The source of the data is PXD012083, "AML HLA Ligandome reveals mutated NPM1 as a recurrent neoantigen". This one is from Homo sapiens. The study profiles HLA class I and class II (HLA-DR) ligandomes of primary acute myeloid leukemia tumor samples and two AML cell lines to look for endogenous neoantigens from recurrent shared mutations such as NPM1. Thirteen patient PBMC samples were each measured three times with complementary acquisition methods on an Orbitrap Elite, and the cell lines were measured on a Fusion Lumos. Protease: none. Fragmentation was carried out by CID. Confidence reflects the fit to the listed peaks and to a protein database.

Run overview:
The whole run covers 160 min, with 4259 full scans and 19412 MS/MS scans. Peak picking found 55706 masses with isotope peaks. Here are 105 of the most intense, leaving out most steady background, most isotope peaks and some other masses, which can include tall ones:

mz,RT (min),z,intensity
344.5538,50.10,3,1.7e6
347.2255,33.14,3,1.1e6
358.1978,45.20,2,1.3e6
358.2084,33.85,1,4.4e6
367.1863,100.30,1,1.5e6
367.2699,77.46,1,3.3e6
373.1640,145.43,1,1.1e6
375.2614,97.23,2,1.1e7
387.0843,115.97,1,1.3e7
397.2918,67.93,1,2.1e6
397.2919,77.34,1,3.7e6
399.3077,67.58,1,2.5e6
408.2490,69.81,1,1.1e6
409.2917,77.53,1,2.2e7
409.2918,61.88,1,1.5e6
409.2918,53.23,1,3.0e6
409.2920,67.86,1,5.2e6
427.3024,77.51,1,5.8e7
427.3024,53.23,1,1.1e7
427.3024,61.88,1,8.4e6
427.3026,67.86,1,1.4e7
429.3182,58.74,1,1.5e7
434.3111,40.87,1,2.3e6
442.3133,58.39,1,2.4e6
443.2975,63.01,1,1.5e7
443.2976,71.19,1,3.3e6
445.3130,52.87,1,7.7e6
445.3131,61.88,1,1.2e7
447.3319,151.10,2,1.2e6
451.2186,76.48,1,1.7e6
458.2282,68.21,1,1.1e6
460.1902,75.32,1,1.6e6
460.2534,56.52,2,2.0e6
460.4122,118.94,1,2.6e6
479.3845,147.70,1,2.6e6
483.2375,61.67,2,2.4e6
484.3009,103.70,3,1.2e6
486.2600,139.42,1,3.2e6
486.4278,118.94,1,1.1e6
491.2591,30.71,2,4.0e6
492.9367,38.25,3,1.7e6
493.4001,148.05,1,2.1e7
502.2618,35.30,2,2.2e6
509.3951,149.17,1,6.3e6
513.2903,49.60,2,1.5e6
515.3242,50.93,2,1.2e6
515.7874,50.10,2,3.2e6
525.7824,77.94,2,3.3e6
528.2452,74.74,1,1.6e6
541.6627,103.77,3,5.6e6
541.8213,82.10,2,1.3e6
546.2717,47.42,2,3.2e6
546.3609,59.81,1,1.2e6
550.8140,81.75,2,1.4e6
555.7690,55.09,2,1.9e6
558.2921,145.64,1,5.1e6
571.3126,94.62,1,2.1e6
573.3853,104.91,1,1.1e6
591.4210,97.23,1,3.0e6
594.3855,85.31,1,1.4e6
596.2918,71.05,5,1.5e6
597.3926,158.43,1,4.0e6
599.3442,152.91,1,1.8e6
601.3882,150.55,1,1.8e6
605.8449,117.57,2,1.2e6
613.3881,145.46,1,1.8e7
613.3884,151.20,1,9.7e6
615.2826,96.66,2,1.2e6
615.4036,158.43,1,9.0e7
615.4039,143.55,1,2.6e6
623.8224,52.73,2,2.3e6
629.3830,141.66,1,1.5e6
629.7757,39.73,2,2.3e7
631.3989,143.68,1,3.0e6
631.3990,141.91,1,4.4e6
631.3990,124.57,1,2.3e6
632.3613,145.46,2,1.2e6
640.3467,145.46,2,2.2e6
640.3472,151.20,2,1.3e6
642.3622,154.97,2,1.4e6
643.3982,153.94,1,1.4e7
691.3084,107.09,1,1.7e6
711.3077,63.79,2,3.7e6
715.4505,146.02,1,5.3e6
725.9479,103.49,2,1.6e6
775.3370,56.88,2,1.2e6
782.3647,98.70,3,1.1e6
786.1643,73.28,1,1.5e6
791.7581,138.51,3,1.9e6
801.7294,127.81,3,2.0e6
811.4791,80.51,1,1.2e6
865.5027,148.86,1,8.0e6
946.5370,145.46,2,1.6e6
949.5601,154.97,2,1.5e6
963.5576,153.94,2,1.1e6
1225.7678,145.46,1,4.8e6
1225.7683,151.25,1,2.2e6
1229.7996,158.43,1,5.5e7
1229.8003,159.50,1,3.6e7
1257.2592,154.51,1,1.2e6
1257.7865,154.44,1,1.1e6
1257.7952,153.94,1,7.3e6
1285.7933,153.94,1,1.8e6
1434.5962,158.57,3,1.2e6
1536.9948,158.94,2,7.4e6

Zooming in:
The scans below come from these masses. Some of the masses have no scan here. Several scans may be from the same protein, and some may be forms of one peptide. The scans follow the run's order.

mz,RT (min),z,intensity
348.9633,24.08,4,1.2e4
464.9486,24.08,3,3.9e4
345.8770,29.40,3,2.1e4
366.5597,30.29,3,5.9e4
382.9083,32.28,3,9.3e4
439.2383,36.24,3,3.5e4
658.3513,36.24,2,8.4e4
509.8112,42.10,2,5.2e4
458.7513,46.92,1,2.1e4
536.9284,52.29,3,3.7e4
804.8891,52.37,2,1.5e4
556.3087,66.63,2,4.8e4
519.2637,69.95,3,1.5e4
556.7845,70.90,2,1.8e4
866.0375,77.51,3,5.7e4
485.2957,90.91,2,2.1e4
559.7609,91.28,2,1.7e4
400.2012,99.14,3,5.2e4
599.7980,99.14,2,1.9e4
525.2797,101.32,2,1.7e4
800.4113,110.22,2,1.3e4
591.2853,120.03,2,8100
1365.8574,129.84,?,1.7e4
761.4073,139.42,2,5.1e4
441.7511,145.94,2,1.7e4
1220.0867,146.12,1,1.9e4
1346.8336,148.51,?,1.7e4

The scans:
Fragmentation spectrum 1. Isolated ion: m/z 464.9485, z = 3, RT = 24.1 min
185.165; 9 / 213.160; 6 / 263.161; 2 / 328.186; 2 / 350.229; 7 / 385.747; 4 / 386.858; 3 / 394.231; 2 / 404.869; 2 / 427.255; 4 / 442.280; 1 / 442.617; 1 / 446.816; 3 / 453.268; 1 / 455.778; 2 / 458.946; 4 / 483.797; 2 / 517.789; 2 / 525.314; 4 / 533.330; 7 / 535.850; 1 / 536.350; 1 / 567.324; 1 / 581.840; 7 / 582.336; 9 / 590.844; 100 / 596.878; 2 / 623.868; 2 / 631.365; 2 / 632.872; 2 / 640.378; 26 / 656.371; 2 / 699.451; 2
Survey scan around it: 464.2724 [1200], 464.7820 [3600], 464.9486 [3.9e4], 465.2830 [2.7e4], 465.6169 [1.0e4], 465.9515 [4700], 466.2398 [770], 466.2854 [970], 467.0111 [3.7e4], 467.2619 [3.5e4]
Call: IVDVKANKHQIK
Match confidence: near certain
Source protein: Large ribosomal subunit protein uL23 (RPL23A, P62750)
Annotation: a2 at 185.17; b2 at 213.16; y4++ at 263.16; b3 at 328.19; y10+++ at 394.23; b4 at 427.26; int KANK at 442.28; p-H2O+++ at 458.95; y8++ at 483.80; y4 at 525.31; y9++ at 533.33; b10++ at 567.32; y10-H2O++ at 581.84; y10-NH3++ at 582.34; y10++ at 590.84; b11++ at 623.87; y11++ at 640.38

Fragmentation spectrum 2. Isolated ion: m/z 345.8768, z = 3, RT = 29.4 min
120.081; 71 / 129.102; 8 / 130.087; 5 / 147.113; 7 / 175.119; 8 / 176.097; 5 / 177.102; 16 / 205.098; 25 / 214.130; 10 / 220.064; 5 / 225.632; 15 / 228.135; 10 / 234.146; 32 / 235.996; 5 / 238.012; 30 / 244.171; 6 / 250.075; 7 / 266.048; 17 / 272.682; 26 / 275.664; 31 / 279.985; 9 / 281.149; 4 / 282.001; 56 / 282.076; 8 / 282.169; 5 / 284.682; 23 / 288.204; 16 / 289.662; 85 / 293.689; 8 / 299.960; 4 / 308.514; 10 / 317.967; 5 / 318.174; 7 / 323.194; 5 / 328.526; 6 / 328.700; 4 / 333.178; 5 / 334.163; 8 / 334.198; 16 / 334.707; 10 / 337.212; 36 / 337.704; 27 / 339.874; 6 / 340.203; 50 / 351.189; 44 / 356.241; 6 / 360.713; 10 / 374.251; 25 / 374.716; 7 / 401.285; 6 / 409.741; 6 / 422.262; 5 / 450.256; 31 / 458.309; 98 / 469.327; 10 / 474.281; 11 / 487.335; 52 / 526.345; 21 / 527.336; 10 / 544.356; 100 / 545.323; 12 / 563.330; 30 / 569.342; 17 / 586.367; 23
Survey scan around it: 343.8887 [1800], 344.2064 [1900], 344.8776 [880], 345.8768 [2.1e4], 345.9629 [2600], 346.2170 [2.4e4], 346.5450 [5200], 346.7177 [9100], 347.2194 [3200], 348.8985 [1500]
Call: GRHVQGILR
Match confidence: near certain
Source protein: Putative small nuclear ribonucleoprotein G-like protein 15 (SNRPGP15, A8MWD9) (or a close relative)
Annotation: y1 at 175.12; b3++ at 176.10; b2 at 214.13; b4++ at 225.63; b5-NH3++ at 281.15; y2 at 288.20; b5++ at 289.66; y5++ at 293.69; b6++ at 318.17; a3 at 323.19; b3-H2O at 333.18; b3-NH3 at 334.16; y6-NH3++ at 334.71; p-H2O+++ at 339.87; p-NH3+++ at 340.20; b3 at 351.19; b7++ at 374.72; y3 at 401.29; a4 at 422.26; b4 at 450.26; y4 at 458.31; y5-NH3 at 569.34; y5 at 586.37

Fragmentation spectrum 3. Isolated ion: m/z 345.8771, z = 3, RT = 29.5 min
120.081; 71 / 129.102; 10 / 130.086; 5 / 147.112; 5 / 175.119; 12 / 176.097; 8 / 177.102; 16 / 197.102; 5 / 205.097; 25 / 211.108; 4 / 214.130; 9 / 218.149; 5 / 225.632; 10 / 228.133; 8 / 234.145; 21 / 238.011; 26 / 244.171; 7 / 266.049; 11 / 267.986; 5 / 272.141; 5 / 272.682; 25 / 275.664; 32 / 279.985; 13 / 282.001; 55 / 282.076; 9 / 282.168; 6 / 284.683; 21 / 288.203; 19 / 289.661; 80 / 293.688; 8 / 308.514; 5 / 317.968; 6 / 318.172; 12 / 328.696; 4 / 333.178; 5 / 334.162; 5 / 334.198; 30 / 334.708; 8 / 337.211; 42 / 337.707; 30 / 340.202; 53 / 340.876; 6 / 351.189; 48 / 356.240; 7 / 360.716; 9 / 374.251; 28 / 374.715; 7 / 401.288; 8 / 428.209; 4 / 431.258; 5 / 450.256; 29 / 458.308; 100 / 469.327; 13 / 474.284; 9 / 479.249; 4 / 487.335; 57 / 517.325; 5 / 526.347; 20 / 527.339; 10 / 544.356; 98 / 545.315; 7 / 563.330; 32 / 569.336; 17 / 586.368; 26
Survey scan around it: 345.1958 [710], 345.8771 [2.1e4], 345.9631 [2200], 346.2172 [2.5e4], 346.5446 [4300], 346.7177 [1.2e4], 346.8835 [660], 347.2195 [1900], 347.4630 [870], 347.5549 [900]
The same precursor as scan 2 and at about the same time. Recurring here: scan 2's b6++, b7++, y1, y2, y3, y4, y5 and y5++.
Call: GRHVQGILR
Match confidence: near certain
Source protein: Putative small nuclear ribonucleoprotein G-like protein 15 (SNRPGP15, A8MWD9) (or a close relative)
Annotation: y1 at 175.12; b3++ at 176.10; b2-NH3 at 197.10; b2 at 214.13; b4++ at 225.63; y2 at 288.20; b5++ at 289.66; y5++ at 293.69; b6++ at 318.17; b3-H2O at 333.18; b3-NH3 at 334.16; y6-NH3++ at 334.71; p-NH3+++ at 340.20; b3 at 351.19; b7++ at 374.72; y3 at 401.29; b8++ at 431.26; b4 at 450.26; y4 at 458.31; y5-NH3 at 569.34; y5 at 586.37

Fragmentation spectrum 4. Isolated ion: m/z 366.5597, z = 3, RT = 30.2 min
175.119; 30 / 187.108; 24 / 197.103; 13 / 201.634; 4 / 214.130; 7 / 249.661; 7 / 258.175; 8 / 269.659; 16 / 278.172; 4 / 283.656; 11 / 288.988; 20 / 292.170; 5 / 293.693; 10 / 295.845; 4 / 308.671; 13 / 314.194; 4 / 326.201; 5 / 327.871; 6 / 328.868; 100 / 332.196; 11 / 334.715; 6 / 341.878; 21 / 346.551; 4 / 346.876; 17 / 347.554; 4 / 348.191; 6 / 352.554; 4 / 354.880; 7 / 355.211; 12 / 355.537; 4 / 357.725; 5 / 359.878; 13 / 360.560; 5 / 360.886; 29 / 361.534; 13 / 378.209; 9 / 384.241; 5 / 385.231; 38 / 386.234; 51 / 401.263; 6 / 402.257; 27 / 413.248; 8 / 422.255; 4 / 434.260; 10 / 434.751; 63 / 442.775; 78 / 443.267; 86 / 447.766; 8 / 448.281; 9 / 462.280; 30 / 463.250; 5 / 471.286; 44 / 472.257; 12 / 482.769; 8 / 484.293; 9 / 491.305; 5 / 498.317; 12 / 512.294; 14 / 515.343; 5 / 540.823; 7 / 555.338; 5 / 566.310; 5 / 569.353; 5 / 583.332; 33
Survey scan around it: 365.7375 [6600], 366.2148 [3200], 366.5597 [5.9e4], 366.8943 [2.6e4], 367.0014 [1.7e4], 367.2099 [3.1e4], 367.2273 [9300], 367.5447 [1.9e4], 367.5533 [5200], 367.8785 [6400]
Call: GRIGQAIARR
Match confidence: near certain
Source protein: Glyoxylate reductase/hydroxypyruvate reductase (GRHPR, Q9UBQ7)
Annotation: y1 at 175.12; b2-NH3 at 197.10; y3++ at 201.63; b2 at 214.13; y4-NH3++ at 249.66; y4++ at 258.18; b6-NH3++ at 283.66; b6++ at 292.17; y5++ at 293.69; y2-NH3 at 314.19; y9+++ at 347.55; y6++ at 357.73; p-H2O+++ at 360.56; p-NH3+++ at 360.89; y3-NH3 at 385.23; y7++ at 386.23; y3 at 402.26; y8-NH3++ at 434.26; y8++ at 442.78; b9++ at 462.28; y4-NH3 at 498.32; b5 at 512.29; y4 at 515.34; a6 at 555.34; b6-NH3 at 566.31; y5-NH3 at 569.35; b6 at 583.33

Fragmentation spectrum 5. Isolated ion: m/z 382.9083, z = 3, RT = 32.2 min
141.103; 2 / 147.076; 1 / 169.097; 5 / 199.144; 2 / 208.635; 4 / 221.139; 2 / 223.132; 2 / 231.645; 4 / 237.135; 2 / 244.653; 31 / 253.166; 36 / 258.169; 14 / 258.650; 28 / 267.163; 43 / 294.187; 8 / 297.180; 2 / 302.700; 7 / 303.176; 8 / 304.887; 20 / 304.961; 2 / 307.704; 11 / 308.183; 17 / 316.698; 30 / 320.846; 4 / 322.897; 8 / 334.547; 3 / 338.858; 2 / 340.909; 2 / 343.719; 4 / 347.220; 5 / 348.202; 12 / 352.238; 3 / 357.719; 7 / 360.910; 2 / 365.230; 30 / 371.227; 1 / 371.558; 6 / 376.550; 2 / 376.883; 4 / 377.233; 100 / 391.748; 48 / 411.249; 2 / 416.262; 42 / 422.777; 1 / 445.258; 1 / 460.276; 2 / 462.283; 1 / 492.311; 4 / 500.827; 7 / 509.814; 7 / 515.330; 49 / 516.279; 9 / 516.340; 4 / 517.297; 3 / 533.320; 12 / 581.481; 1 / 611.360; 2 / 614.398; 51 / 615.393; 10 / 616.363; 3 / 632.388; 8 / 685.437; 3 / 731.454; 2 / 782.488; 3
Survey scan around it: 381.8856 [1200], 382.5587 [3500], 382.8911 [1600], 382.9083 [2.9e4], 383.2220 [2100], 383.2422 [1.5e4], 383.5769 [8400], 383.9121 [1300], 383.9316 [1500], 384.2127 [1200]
Call: KVHPAVVIRQ
Match confidence: near certain
Source protein: Large ribosomal subunit protein uL14 (RPL23, P62829)
Annotation: int PA-CO at 141.10; y1 at 147.08; int PA at 169.10; int VV at 199.14; y3++ at 208.64; b4-NH3++ at 223.13; b4++ at 231.65; int VH at 237.14; y4++ at 258.17; b5-NH3++ at 258.65; b5++ at 267.16; y2 at 303.18; y5++ at 307.70; b6-NH3++ at 308.18; b6++ at 316.70; b3-H2O at 347.22; b3-NH3 at 348.20; b7-NH3++ at 357.72; b3 at 365.23; p-NH3+++ at 377.23; y7++ at 391.75; y3 at 416.26; b8++ at 422.78; b4-NH3 at 445.26; y8++ at 460.28; b4 at 462.28; b9-NH3++ at 492.31; b9++ at 500.83; y9++ at 509.81; y4 at 515.33; b5 at 533.32; y5 at 614.40; b6 at 632.39; y6 at 685.44; b7 at 731.45; y7 at 782.49

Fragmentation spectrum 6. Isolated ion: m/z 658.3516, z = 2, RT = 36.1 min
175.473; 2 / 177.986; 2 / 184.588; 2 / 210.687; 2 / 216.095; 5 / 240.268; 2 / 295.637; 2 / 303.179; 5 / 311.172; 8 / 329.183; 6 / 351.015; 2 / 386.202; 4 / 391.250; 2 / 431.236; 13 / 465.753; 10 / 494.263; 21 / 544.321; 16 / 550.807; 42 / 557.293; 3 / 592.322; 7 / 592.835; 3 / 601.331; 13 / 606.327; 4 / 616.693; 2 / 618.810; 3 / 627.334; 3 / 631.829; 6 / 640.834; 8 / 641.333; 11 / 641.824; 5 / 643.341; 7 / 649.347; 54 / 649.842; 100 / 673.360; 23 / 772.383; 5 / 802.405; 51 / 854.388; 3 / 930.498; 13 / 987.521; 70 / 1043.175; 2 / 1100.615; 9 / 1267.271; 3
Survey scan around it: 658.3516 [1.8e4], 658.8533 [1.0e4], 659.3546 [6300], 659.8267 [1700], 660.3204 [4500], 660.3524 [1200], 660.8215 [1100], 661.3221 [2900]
Call: NTIGKEEIQQR
Match confidence: near certain
Source protein: Spectrin alpha chain, non-erythrocytic 1 (SPTAN1, Q13813)
Annotation: b2 at 216.10; y2 at 303.18; b3-H2O at 311.17; b3 at 329.18; b4 at 386.20; y3 at 431.24; y7++ at 465.75; y8++ at 494.26; y4 at 544.32; y9++ at 550.81; y10-H2O++ at 592.32; y10++ at 601.33; b6 at 643.34; p-H2O++ at 649.35; p-NH3++ at 649.84; y5 at 673.36; b7 at 772.38; y6 at 802.41; y7 at 930.50; y8 at 987.52; y9 at 1100.62

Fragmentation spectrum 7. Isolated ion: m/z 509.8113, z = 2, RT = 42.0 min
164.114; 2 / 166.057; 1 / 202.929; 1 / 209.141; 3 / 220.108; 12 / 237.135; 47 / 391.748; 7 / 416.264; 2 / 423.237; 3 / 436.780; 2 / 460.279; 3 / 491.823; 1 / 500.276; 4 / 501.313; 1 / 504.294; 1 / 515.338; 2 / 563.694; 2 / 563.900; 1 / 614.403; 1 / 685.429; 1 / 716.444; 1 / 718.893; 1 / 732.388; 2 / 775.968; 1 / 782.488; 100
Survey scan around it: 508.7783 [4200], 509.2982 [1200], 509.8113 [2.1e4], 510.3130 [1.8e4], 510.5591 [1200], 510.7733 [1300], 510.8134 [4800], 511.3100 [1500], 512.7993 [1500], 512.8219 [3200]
Against scan 5, the neutral mass is about 128.10 Da lighter. The peaks in common include scan 5's y3, y4, y5, y6, y7, y7++ and y8++. Shifted by that mass, divided by the ion's charge: scan 5's b3 to 237.14 (b2 here), b6 to 504.29 (b5 here), b9++ to 436.78 (b8++ here).
Call: VHPAVVIRQ
Match confidence: near certain
Source protein: Large ribosomal subunit protein uL14 (RPL23, P62829)
Annotation: a2 at 209.14; b2 at 237.14; y7++ at 391.75; y3 at 416.26; b8++ at 436.78; y8++ at 460.28; b5 at 504.29; y4 at 515.34; y5 at 614.40; y6 at 685.43; b7 at 716.44; y7 at 782.49

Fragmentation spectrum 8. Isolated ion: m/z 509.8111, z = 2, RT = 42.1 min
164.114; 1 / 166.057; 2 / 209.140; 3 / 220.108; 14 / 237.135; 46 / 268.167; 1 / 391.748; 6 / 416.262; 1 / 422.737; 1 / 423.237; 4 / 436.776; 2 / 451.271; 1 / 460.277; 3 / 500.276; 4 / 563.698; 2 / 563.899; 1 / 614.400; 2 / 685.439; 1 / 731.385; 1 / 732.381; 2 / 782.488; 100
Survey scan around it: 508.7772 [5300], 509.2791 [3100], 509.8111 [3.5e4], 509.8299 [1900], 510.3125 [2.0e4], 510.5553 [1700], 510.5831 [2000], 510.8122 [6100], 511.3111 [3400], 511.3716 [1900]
The same precursor as scan 7 and at about the same time. Recurring here: that scan's b2, b8++, y3, y5, y6, y7, y7++ and y8++.
Call: VHPAVVIRQ
Match confidence: near certain
Source protein: Large ribosomal subunit protein uL14 (RPL23, P62829)
Annotation: a2 at 209.14; b2 at 237.14; int PAV at 268.17; y7++ at 391.75; y3 at 416.26; b8++ at 436.78; y8++ at 460.28; y5 at 614.40; y6 at 685.44; y7 at 782.49

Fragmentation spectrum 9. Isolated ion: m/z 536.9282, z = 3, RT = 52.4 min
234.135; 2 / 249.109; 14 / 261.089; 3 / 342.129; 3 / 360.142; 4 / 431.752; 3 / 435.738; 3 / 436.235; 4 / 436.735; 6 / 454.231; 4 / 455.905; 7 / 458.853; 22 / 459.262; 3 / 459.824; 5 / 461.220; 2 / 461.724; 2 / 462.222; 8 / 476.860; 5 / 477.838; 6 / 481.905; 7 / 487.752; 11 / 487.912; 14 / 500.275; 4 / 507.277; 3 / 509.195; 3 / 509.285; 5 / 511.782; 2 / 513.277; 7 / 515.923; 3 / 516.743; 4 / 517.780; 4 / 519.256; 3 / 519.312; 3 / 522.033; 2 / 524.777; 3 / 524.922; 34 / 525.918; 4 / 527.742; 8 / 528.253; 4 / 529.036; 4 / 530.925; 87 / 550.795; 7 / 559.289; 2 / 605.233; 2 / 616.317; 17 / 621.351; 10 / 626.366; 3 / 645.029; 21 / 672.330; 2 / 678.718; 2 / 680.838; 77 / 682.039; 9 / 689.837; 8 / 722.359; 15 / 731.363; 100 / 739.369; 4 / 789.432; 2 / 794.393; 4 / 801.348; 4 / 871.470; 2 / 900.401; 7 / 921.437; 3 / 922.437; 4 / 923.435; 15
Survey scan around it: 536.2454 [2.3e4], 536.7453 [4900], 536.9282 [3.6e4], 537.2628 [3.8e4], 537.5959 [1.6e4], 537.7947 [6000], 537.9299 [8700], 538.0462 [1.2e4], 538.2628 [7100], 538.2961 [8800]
Call: MVAKEARNVTMETE
Match confidence: near certain
Source protein: Signal recognition particle 9 kDa protein (SRP9, P49458)
Annotation: y2 at 249.11; int ME at 261.09; y3-H2O at 360.14; b9++ at 500.28; y4 at 509.20; y9-H2O++ at 516.74; p-H2O+++ at 530.93; b10++ at 550.80; b5 at 559.29; b11++ at 616.32; b12-NH3++ at 672.33; b12++ at 680.84; y12++ at 689.84; b13-H2O++ at 722.36; b13++ at 731.36; y13++ at 739.37

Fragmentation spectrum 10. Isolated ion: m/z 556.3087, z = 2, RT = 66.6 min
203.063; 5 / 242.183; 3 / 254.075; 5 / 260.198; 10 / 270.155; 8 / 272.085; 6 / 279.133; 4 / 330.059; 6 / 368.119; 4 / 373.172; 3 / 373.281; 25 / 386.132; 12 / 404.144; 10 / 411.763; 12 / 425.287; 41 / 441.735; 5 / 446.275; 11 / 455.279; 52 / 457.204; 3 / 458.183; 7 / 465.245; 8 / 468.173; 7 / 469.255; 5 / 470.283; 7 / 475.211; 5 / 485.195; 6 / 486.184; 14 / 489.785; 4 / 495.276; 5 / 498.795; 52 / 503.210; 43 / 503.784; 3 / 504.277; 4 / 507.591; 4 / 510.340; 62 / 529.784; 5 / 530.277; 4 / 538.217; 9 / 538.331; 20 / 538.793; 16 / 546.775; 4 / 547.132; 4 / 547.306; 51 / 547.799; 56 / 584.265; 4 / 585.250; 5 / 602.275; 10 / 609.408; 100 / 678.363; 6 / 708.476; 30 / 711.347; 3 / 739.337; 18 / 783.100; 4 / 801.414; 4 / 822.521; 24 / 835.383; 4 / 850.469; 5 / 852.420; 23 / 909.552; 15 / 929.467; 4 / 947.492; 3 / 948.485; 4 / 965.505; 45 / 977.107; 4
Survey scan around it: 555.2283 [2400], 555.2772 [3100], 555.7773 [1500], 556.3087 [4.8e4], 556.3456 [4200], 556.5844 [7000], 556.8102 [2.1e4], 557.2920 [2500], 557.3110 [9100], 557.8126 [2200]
Call: DSSNVVHLIK
Match confidence: near certain
Source protein: Integrin beta-2 (ITGB2, P05107)
Annotation: y2 at 260.20; b3-H2O at 272.09; y3 at 373.28; b4-H2O at 386.13; b4 at 404.14; y7++ at 411.76; y8-H2O++ at 446.28; y8++ at 455.28; a5 at 475.21; b5-H2O at 485.20; b5-NH3 at 486.18; y9-H2O++ at 489.79; y9++ at 498.80; b5 at 503.21; y4 at 510.34; p-H2O++ at 547.31; p-NH3++ at 547.80; b6-H2O at 584.27; b6-NH3 at 585.25; b6 at 602.28; y5 at 609.41; y6 at 708.48; a7 at 711.35; b7 at 739.34; y7 at 822.52; b8 at 852.42; y8 at 909.55; b9-H2O at 947.49; b9-NH3 at 948.49; b9 at 965.51

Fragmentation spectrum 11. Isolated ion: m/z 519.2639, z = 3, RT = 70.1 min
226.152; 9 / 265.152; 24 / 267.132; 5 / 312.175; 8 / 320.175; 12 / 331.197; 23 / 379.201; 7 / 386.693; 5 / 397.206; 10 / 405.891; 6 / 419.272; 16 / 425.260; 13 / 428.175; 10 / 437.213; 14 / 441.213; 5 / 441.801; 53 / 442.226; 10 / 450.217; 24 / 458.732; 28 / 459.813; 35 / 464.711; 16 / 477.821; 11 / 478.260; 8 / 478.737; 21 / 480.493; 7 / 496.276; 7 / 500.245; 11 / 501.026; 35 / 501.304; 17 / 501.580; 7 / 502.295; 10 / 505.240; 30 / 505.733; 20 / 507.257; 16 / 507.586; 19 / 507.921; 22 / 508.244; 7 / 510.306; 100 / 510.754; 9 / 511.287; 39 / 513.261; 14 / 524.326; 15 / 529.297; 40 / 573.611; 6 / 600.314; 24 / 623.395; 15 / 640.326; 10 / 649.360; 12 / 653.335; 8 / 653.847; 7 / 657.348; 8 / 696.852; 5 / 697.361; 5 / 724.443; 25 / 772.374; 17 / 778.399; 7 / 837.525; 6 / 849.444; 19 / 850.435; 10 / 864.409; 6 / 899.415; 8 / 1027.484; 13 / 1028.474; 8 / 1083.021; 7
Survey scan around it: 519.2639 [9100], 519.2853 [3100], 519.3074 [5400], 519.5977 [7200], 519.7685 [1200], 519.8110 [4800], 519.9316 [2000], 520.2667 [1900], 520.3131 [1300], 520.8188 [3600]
Call: YSLHVPSDQPTPKS
Match confidence: near certain
Source protein: Inositol 1,4,5-trisphosphate receptor-interacting protein (ITPRIP, Q8IWB1)
Annotation: y5++ at 265.15; y6-H2O++ at 320.18; y3 at 331.20; y7++ at 386.69; int PSDQ at 428.18; b8-H2O++ at 441.21; b8++ at 450.22; y9++ at 478.74; b9-H2O++ at 505.24; b9-NH3++ at 505.73; y5-H2O at 511.29; p-H2O+++ at 513.26; y5 at 529.30; b5 at 600.31; y6-NH3 at 640.33; y12++ at 653.34; y6 at 657.35; y13++ at 696.85; b6 at 697.36; y7 at 772.37; b8 at 899.42; b9 at 1027.48

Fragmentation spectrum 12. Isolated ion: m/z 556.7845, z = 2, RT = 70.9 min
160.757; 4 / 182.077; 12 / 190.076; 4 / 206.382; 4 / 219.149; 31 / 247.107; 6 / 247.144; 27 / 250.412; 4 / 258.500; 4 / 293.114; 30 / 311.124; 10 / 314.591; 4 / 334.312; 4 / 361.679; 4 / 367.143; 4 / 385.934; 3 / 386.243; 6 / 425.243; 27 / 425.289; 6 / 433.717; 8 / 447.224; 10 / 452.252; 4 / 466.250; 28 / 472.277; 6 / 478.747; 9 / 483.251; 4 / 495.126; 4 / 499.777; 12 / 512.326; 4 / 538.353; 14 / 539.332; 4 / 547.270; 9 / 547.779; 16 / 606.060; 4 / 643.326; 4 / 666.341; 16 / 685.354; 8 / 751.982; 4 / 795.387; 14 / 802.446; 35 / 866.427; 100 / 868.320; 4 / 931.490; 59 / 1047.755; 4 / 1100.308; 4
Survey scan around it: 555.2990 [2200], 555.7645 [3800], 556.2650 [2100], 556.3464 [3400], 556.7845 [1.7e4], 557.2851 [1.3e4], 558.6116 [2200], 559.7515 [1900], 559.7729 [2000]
Call: FVAEQKVEY
Match confidence: near certain
Source protein: Eukaryotic translation initiation factor 4 gamma 1 (EIF4G1, Q04637)
Annotation: a2 at 219.15; b2 at 247.14; y2-H2O at 293.11; y2 at 311.12; y7++ at 433.72; b4 at 447.22; b8++ at 466.25; y8++ at 483.25; p-H2O++ at 547.78; y5 at 666.34; y6 at 795.39; b7 at 802.45; y7 at 866.43; b8 at 931.49

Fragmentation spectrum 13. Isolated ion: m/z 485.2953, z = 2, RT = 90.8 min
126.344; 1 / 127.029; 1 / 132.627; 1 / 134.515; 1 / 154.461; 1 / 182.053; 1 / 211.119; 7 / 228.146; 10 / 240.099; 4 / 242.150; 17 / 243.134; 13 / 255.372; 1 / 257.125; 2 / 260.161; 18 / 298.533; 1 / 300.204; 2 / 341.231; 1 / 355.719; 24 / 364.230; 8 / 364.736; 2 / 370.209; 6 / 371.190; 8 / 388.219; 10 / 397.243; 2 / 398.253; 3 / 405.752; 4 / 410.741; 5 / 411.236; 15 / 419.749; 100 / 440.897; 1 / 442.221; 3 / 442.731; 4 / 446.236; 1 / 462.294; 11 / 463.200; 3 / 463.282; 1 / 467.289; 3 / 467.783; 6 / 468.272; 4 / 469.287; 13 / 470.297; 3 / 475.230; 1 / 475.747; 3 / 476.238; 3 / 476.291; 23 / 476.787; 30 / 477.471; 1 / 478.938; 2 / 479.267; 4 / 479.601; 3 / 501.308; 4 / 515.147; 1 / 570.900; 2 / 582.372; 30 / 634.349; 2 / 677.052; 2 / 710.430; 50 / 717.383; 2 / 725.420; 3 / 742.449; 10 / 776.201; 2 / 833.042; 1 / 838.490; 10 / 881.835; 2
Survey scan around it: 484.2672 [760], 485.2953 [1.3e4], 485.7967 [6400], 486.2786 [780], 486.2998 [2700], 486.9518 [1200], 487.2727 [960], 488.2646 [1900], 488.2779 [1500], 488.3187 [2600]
Call: ARLGALQQL
Match confidence: very likely
Source protein: V-type proton ATPase 116 kDa subunit a 3 (TCIRG1, Q13488)
Annotation: b2-NH3 at 211.12; b2 at 228.15; y2-H2O at 242.15; y2-NH3 at 243.13; int QQ at 257.13; y2 at 260.16; b3 at 341.23; b7++ at 355.72; y3-H2O at 370.21; y3-NH3 at 371.19; y3 at 388.22; b4 at 398.25; b8-H2O++ at 410.74; b8-NH3++ at 411.24; b8++ at 419.75; b5 at 469.29; p-H2O++ at 476.29; p-NH3++ at 476.79; y4 at 501.31; b6 at 582.37; b7 at 710.43; y7-NH3 at 725.42; y7 at 742.45; b8 at 838.49

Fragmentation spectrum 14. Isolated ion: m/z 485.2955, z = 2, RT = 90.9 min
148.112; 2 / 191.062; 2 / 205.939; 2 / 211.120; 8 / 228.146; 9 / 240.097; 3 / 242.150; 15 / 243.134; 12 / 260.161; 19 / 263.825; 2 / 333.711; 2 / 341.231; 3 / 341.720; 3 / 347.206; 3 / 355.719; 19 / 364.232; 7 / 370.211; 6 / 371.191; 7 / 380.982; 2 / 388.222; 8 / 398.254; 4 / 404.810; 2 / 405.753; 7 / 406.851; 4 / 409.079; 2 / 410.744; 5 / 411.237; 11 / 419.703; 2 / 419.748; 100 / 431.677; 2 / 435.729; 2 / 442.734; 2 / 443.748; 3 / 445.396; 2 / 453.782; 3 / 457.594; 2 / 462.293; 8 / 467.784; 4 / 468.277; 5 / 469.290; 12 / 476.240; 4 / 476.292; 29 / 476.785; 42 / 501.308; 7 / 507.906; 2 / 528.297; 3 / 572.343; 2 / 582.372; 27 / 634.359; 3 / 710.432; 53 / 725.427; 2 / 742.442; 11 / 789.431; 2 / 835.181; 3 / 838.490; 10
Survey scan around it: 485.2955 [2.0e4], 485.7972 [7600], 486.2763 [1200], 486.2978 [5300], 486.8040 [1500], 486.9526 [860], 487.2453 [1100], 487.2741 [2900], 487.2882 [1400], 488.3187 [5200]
The same precursor as scan 13 and at about the same time. The peaks in common include that scan's b7, b7++, b8, b8++, y2, y3, y4 and y7.
Call: ARLGALQQL
Match confidence: near certain
Source protein: V-type proton ATPase 116 kDa subunit a 3 (TCIRG1, Q13488)
Annotation: b2-NH3 at 211.12; b2 at 228.15; y2-H2O at 242.15; y2-NH3 at 243.13; y2 at 260.16; b3 at 341.23; b7-NH3++ at 347.21; b7++ at 355.72; y3-H2O at 370.21; y3-NH3 at 371.19; y3 at 388.22; b4 at 398.25; b8-H2O++ at 410.74; b8-NH3++ at 411.24; b8++ at 419.75; b5 at 469.29; p-H2O++ at 476.29; p-NH3++ at 476.79; y4 at 501.31; y5 at 572.34; b6 at 582.37; b7 at 710.43; y7-NH3 at 725.43; y7 at 742.44; b8 at 838.49

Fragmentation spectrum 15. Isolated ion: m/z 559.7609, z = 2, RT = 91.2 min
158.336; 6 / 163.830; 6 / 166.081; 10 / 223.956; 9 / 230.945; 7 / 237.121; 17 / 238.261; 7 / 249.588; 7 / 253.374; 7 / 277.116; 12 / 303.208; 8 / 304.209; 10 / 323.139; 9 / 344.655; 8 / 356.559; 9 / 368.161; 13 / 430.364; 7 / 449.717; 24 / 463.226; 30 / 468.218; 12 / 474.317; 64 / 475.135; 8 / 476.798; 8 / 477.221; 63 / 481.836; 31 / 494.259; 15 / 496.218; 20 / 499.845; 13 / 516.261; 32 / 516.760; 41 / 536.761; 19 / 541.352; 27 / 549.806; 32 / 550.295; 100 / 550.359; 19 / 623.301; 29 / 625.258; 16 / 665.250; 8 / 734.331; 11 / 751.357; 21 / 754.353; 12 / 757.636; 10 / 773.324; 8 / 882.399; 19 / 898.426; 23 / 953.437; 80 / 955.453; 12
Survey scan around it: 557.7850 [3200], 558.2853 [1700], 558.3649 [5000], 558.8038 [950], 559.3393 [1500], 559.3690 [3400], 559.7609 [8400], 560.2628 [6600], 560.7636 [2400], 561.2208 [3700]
Call: YGFQEKEAF
Match confidence: near certain
Source protein: E3 ubiquitin-protein ligase RNF25 (RNF25, Q96BH1)
Annotation: y2 at 237.12; b3 at 368.16; y7++ at 449.72; b8-H2O++ at 468.22; b8++ at 477.22; y4 at 494.26; b4 at 496.22; y5 at 623.30; b5 at 625.26; y6-NH3 at 734.33; y6 at 751.36; b7 at 882.40; y7 at 898.43; b8 at 953.44; y8 at 955.45

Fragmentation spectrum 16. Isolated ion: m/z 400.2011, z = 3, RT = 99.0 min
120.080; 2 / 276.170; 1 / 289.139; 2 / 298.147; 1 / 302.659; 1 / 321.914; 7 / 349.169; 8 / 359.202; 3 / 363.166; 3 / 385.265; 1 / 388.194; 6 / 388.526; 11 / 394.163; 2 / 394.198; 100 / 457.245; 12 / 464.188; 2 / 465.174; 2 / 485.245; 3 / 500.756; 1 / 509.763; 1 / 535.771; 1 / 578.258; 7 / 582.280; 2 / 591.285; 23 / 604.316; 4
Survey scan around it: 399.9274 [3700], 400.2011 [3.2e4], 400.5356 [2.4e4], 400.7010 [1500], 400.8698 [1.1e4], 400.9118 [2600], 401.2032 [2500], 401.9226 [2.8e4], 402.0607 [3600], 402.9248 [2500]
Call: QTDHLFFKY
Match confidence: near certain
Source protein: Disintegrin and metalloproteinase domain-containing protein 10 (ADAM10, O14672)
Annotation: imm(F) at 120.08; int FK at 276.17; b5-H2O++ at 289.14; b5++ at 298.15; y4++ at 302.66; y5++ at 359.20; b6-NH3++ at 363.17; p-H2O+++ at 394.20; y3 at 457.25; b4-H2O at 464.19; b4-NH3 at 465.17; y7++ at 485.25; b8-NH3++ at 500.76; y8++ at 535.77; b5-NH3 at 578.26; y4 at 604.32

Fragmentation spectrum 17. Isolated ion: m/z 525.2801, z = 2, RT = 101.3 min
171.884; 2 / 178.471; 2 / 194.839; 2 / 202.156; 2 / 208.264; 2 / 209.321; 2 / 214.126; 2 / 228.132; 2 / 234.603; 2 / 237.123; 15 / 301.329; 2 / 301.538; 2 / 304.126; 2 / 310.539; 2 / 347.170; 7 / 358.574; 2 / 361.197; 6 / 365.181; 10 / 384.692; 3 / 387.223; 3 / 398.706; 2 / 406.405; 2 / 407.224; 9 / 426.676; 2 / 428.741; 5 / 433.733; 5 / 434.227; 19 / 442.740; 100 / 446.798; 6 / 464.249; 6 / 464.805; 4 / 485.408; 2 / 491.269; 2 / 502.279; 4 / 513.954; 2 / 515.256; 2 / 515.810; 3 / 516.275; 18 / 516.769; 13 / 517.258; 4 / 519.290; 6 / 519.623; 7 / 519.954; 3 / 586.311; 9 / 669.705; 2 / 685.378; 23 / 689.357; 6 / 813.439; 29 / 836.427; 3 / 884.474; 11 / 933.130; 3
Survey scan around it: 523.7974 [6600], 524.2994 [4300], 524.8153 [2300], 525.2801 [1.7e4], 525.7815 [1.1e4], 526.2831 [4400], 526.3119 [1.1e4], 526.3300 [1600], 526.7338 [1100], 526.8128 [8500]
Call: GRFPQVQAF
Match confidence: near certain
Source protein: Selenoprotein F (SELENOF, O60613)
Annotation: b2 at 214.13; int QV at 228.13; y2 at 237.12; y3-H2O at 347.17; b3 at 361.20; y3 at 365.18; b7-NH3++ at 398.71; b7++ at 407.22; b8-H2O++ at 433.73; b8-NH3++ at 434.23; b8++ at 442.74; y4 at 464.25; p-H2O++ at 516.28; p-NH3++ at 516.77; b5 at 586.31; b6 at 685.38; y6 at 689.36; b7 at 813.44; y7 at 836.43; b8 at 884.47

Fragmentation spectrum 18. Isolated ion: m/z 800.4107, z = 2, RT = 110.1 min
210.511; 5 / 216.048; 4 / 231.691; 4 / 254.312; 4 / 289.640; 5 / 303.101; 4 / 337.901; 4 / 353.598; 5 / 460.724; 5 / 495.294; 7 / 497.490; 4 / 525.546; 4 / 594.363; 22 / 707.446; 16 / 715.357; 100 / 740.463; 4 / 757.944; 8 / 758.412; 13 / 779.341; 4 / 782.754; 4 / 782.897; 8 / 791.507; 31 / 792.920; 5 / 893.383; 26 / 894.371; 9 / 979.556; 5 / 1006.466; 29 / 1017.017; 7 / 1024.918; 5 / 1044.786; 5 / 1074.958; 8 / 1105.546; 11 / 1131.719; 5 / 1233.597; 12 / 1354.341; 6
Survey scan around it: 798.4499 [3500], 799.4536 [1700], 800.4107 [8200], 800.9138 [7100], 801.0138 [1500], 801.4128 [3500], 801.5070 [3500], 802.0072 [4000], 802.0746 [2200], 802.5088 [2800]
Call: GLPVGAVINCADNTGAK
Match confidence: very likely
Source protein: Large ribosomal subunit protein uL14 (RPL23, P62829)
Annotation: b6 at 495.29; b7 at 594.36; b8 at 707.45; y15++ at 715.36; y8 at 779.34; y9 at 893.38; y10 at 1006.47; y11 at 1105.55; y13 at 1233.60

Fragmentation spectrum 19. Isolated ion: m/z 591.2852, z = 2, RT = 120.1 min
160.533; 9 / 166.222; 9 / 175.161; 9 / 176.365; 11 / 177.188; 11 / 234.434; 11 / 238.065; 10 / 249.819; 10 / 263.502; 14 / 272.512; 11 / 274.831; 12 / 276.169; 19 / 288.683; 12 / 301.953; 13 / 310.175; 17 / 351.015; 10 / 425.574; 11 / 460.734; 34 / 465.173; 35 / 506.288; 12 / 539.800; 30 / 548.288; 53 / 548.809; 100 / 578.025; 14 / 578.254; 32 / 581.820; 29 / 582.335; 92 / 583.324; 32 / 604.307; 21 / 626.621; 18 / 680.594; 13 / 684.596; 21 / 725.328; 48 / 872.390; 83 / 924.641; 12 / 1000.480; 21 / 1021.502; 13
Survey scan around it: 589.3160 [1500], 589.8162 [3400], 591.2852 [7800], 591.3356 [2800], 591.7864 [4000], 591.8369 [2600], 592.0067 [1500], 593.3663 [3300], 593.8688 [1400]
Call: [-17.0265]-QTDHLFFKY
Match confidence: near certain
Source protein: Disintegrin and metalloproteinase domain-containing protein 10 (ADAM10, O14672)
Annotation: y2 at 310.18; b4 at 465.17; b5 at 578.25; y4 at 604.31; b6 at 725.33; b7 at 872.39; b8 at 1000.48

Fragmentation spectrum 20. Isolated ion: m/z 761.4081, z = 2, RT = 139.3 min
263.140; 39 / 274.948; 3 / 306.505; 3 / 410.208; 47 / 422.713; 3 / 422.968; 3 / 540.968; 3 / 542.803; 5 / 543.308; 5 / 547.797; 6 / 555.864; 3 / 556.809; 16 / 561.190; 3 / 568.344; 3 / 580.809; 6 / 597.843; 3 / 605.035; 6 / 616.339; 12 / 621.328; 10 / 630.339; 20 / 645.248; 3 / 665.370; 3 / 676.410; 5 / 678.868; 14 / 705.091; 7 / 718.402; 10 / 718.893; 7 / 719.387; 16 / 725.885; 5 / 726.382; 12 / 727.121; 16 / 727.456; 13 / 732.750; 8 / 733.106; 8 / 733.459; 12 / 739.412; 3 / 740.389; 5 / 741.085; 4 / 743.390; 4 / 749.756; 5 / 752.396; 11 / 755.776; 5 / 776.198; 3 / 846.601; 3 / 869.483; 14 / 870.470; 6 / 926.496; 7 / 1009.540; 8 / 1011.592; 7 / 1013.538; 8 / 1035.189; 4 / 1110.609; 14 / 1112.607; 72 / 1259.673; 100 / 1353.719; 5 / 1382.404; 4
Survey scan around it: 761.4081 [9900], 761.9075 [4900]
Call: APGSVTSRLGSVFPF
Match confidence: near certain
Source protein: DnaJ homolog subfamily C member 3 (DNAJC3, Q13217)
Annotation: y2 at 263.14; y3 at 410.21; b12-H2O++ at 547.80; b12++ at 556.81; b13++ at 630.34; b14++ at 678.87; y14++ at 725.89; p-H2O++ at 752.40; b9 at 869.48; b10 at 926.50; y9 at 1009.54; b11 at 1013.54; b12 at 1112.61; b13 at 1259.67; y13 at 1353.72

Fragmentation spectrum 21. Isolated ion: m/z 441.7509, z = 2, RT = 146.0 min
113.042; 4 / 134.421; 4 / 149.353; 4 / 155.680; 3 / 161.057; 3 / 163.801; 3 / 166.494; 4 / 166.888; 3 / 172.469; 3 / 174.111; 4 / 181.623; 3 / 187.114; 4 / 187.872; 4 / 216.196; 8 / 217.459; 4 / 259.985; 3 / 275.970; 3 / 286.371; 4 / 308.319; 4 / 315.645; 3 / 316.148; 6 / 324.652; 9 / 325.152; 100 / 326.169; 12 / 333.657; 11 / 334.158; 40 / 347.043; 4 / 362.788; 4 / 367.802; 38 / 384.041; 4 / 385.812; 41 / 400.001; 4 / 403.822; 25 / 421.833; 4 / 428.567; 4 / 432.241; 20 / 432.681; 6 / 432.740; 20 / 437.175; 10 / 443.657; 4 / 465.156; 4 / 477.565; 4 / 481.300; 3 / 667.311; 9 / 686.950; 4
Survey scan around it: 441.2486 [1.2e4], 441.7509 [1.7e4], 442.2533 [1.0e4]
Call: no confident match

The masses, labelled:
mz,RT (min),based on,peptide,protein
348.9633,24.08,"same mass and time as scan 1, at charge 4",IVDVKANKHQIK,RPL23A
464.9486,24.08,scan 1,IVDVKANKHQIK,RPL23A
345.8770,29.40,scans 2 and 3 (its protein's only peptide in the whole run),GRHVQGILR,SNRPGP15 (or a close relative) (rests on one peptide)
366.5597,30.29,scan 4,GRIGQAIARR,GRHPR
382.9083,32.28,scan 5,KVHPAVVIRQ,RPL23
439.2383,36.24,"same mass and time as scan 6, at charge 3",NTIGKEEIQQR,SPTAN1
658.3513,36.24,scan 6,NTIGKEEIQQR,SPTAN1
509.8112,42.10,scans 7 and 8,VHPAVVIRQ,RPL23
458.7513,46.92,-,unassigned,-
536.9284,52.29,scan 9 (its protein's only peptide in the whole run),MVAKEARNVTMETE,SRP9 (rests on one peptide)
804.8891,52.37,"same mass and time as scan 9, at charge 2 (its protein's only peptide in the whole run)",MVAKEARNVTMETE,SRP9 (rests on one peptide)
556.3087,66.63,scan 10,DSSNVVHLIK,ITGB2
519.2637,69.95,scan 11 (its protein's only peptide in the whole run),YSLHVPSDQPTPKS,ITPRIP (rests on one peptide)
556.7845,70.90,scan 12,FVAEQKVEY,EIF4G1
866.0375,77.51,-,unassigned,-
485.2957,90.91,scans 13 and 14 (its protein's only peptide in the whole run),ARLGALQQL,TCIRG1 (rests on one peptide)
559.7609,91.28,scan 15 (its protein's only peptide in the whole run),YGFQEKEAF,RNF25 (rests on one peptide)
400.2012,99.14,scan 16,QTDHLFFKY,ADAM10
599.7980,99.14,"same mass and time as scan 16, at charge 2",QTDHLFFKY,ADAM10
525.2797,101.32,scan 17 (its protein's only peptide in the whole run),GRFPQVQAF,SELENOF (rests on one peptide)
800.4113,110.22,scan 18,GLPVGAVINCADNTGAK,RPL23
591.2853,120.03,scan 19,[-17.0265]-QTDHLFFKY,ADAM10
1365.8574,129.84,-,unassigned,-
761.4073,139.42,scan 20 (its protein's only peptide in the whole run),APGSVTSRLGSVFPF,DNAJC3 (rests on one peptide)
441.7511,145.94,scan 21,unassigned,-
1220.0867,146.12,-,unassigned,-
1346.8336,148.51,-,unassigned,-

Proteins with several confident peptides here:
- Scans 5, 7, 8 and 18: 3 peptides of Large ribosomal subunit protein uL14 (RPL23, P62829). These scans cover residues 19-35 and 75-84 of its 140 residues.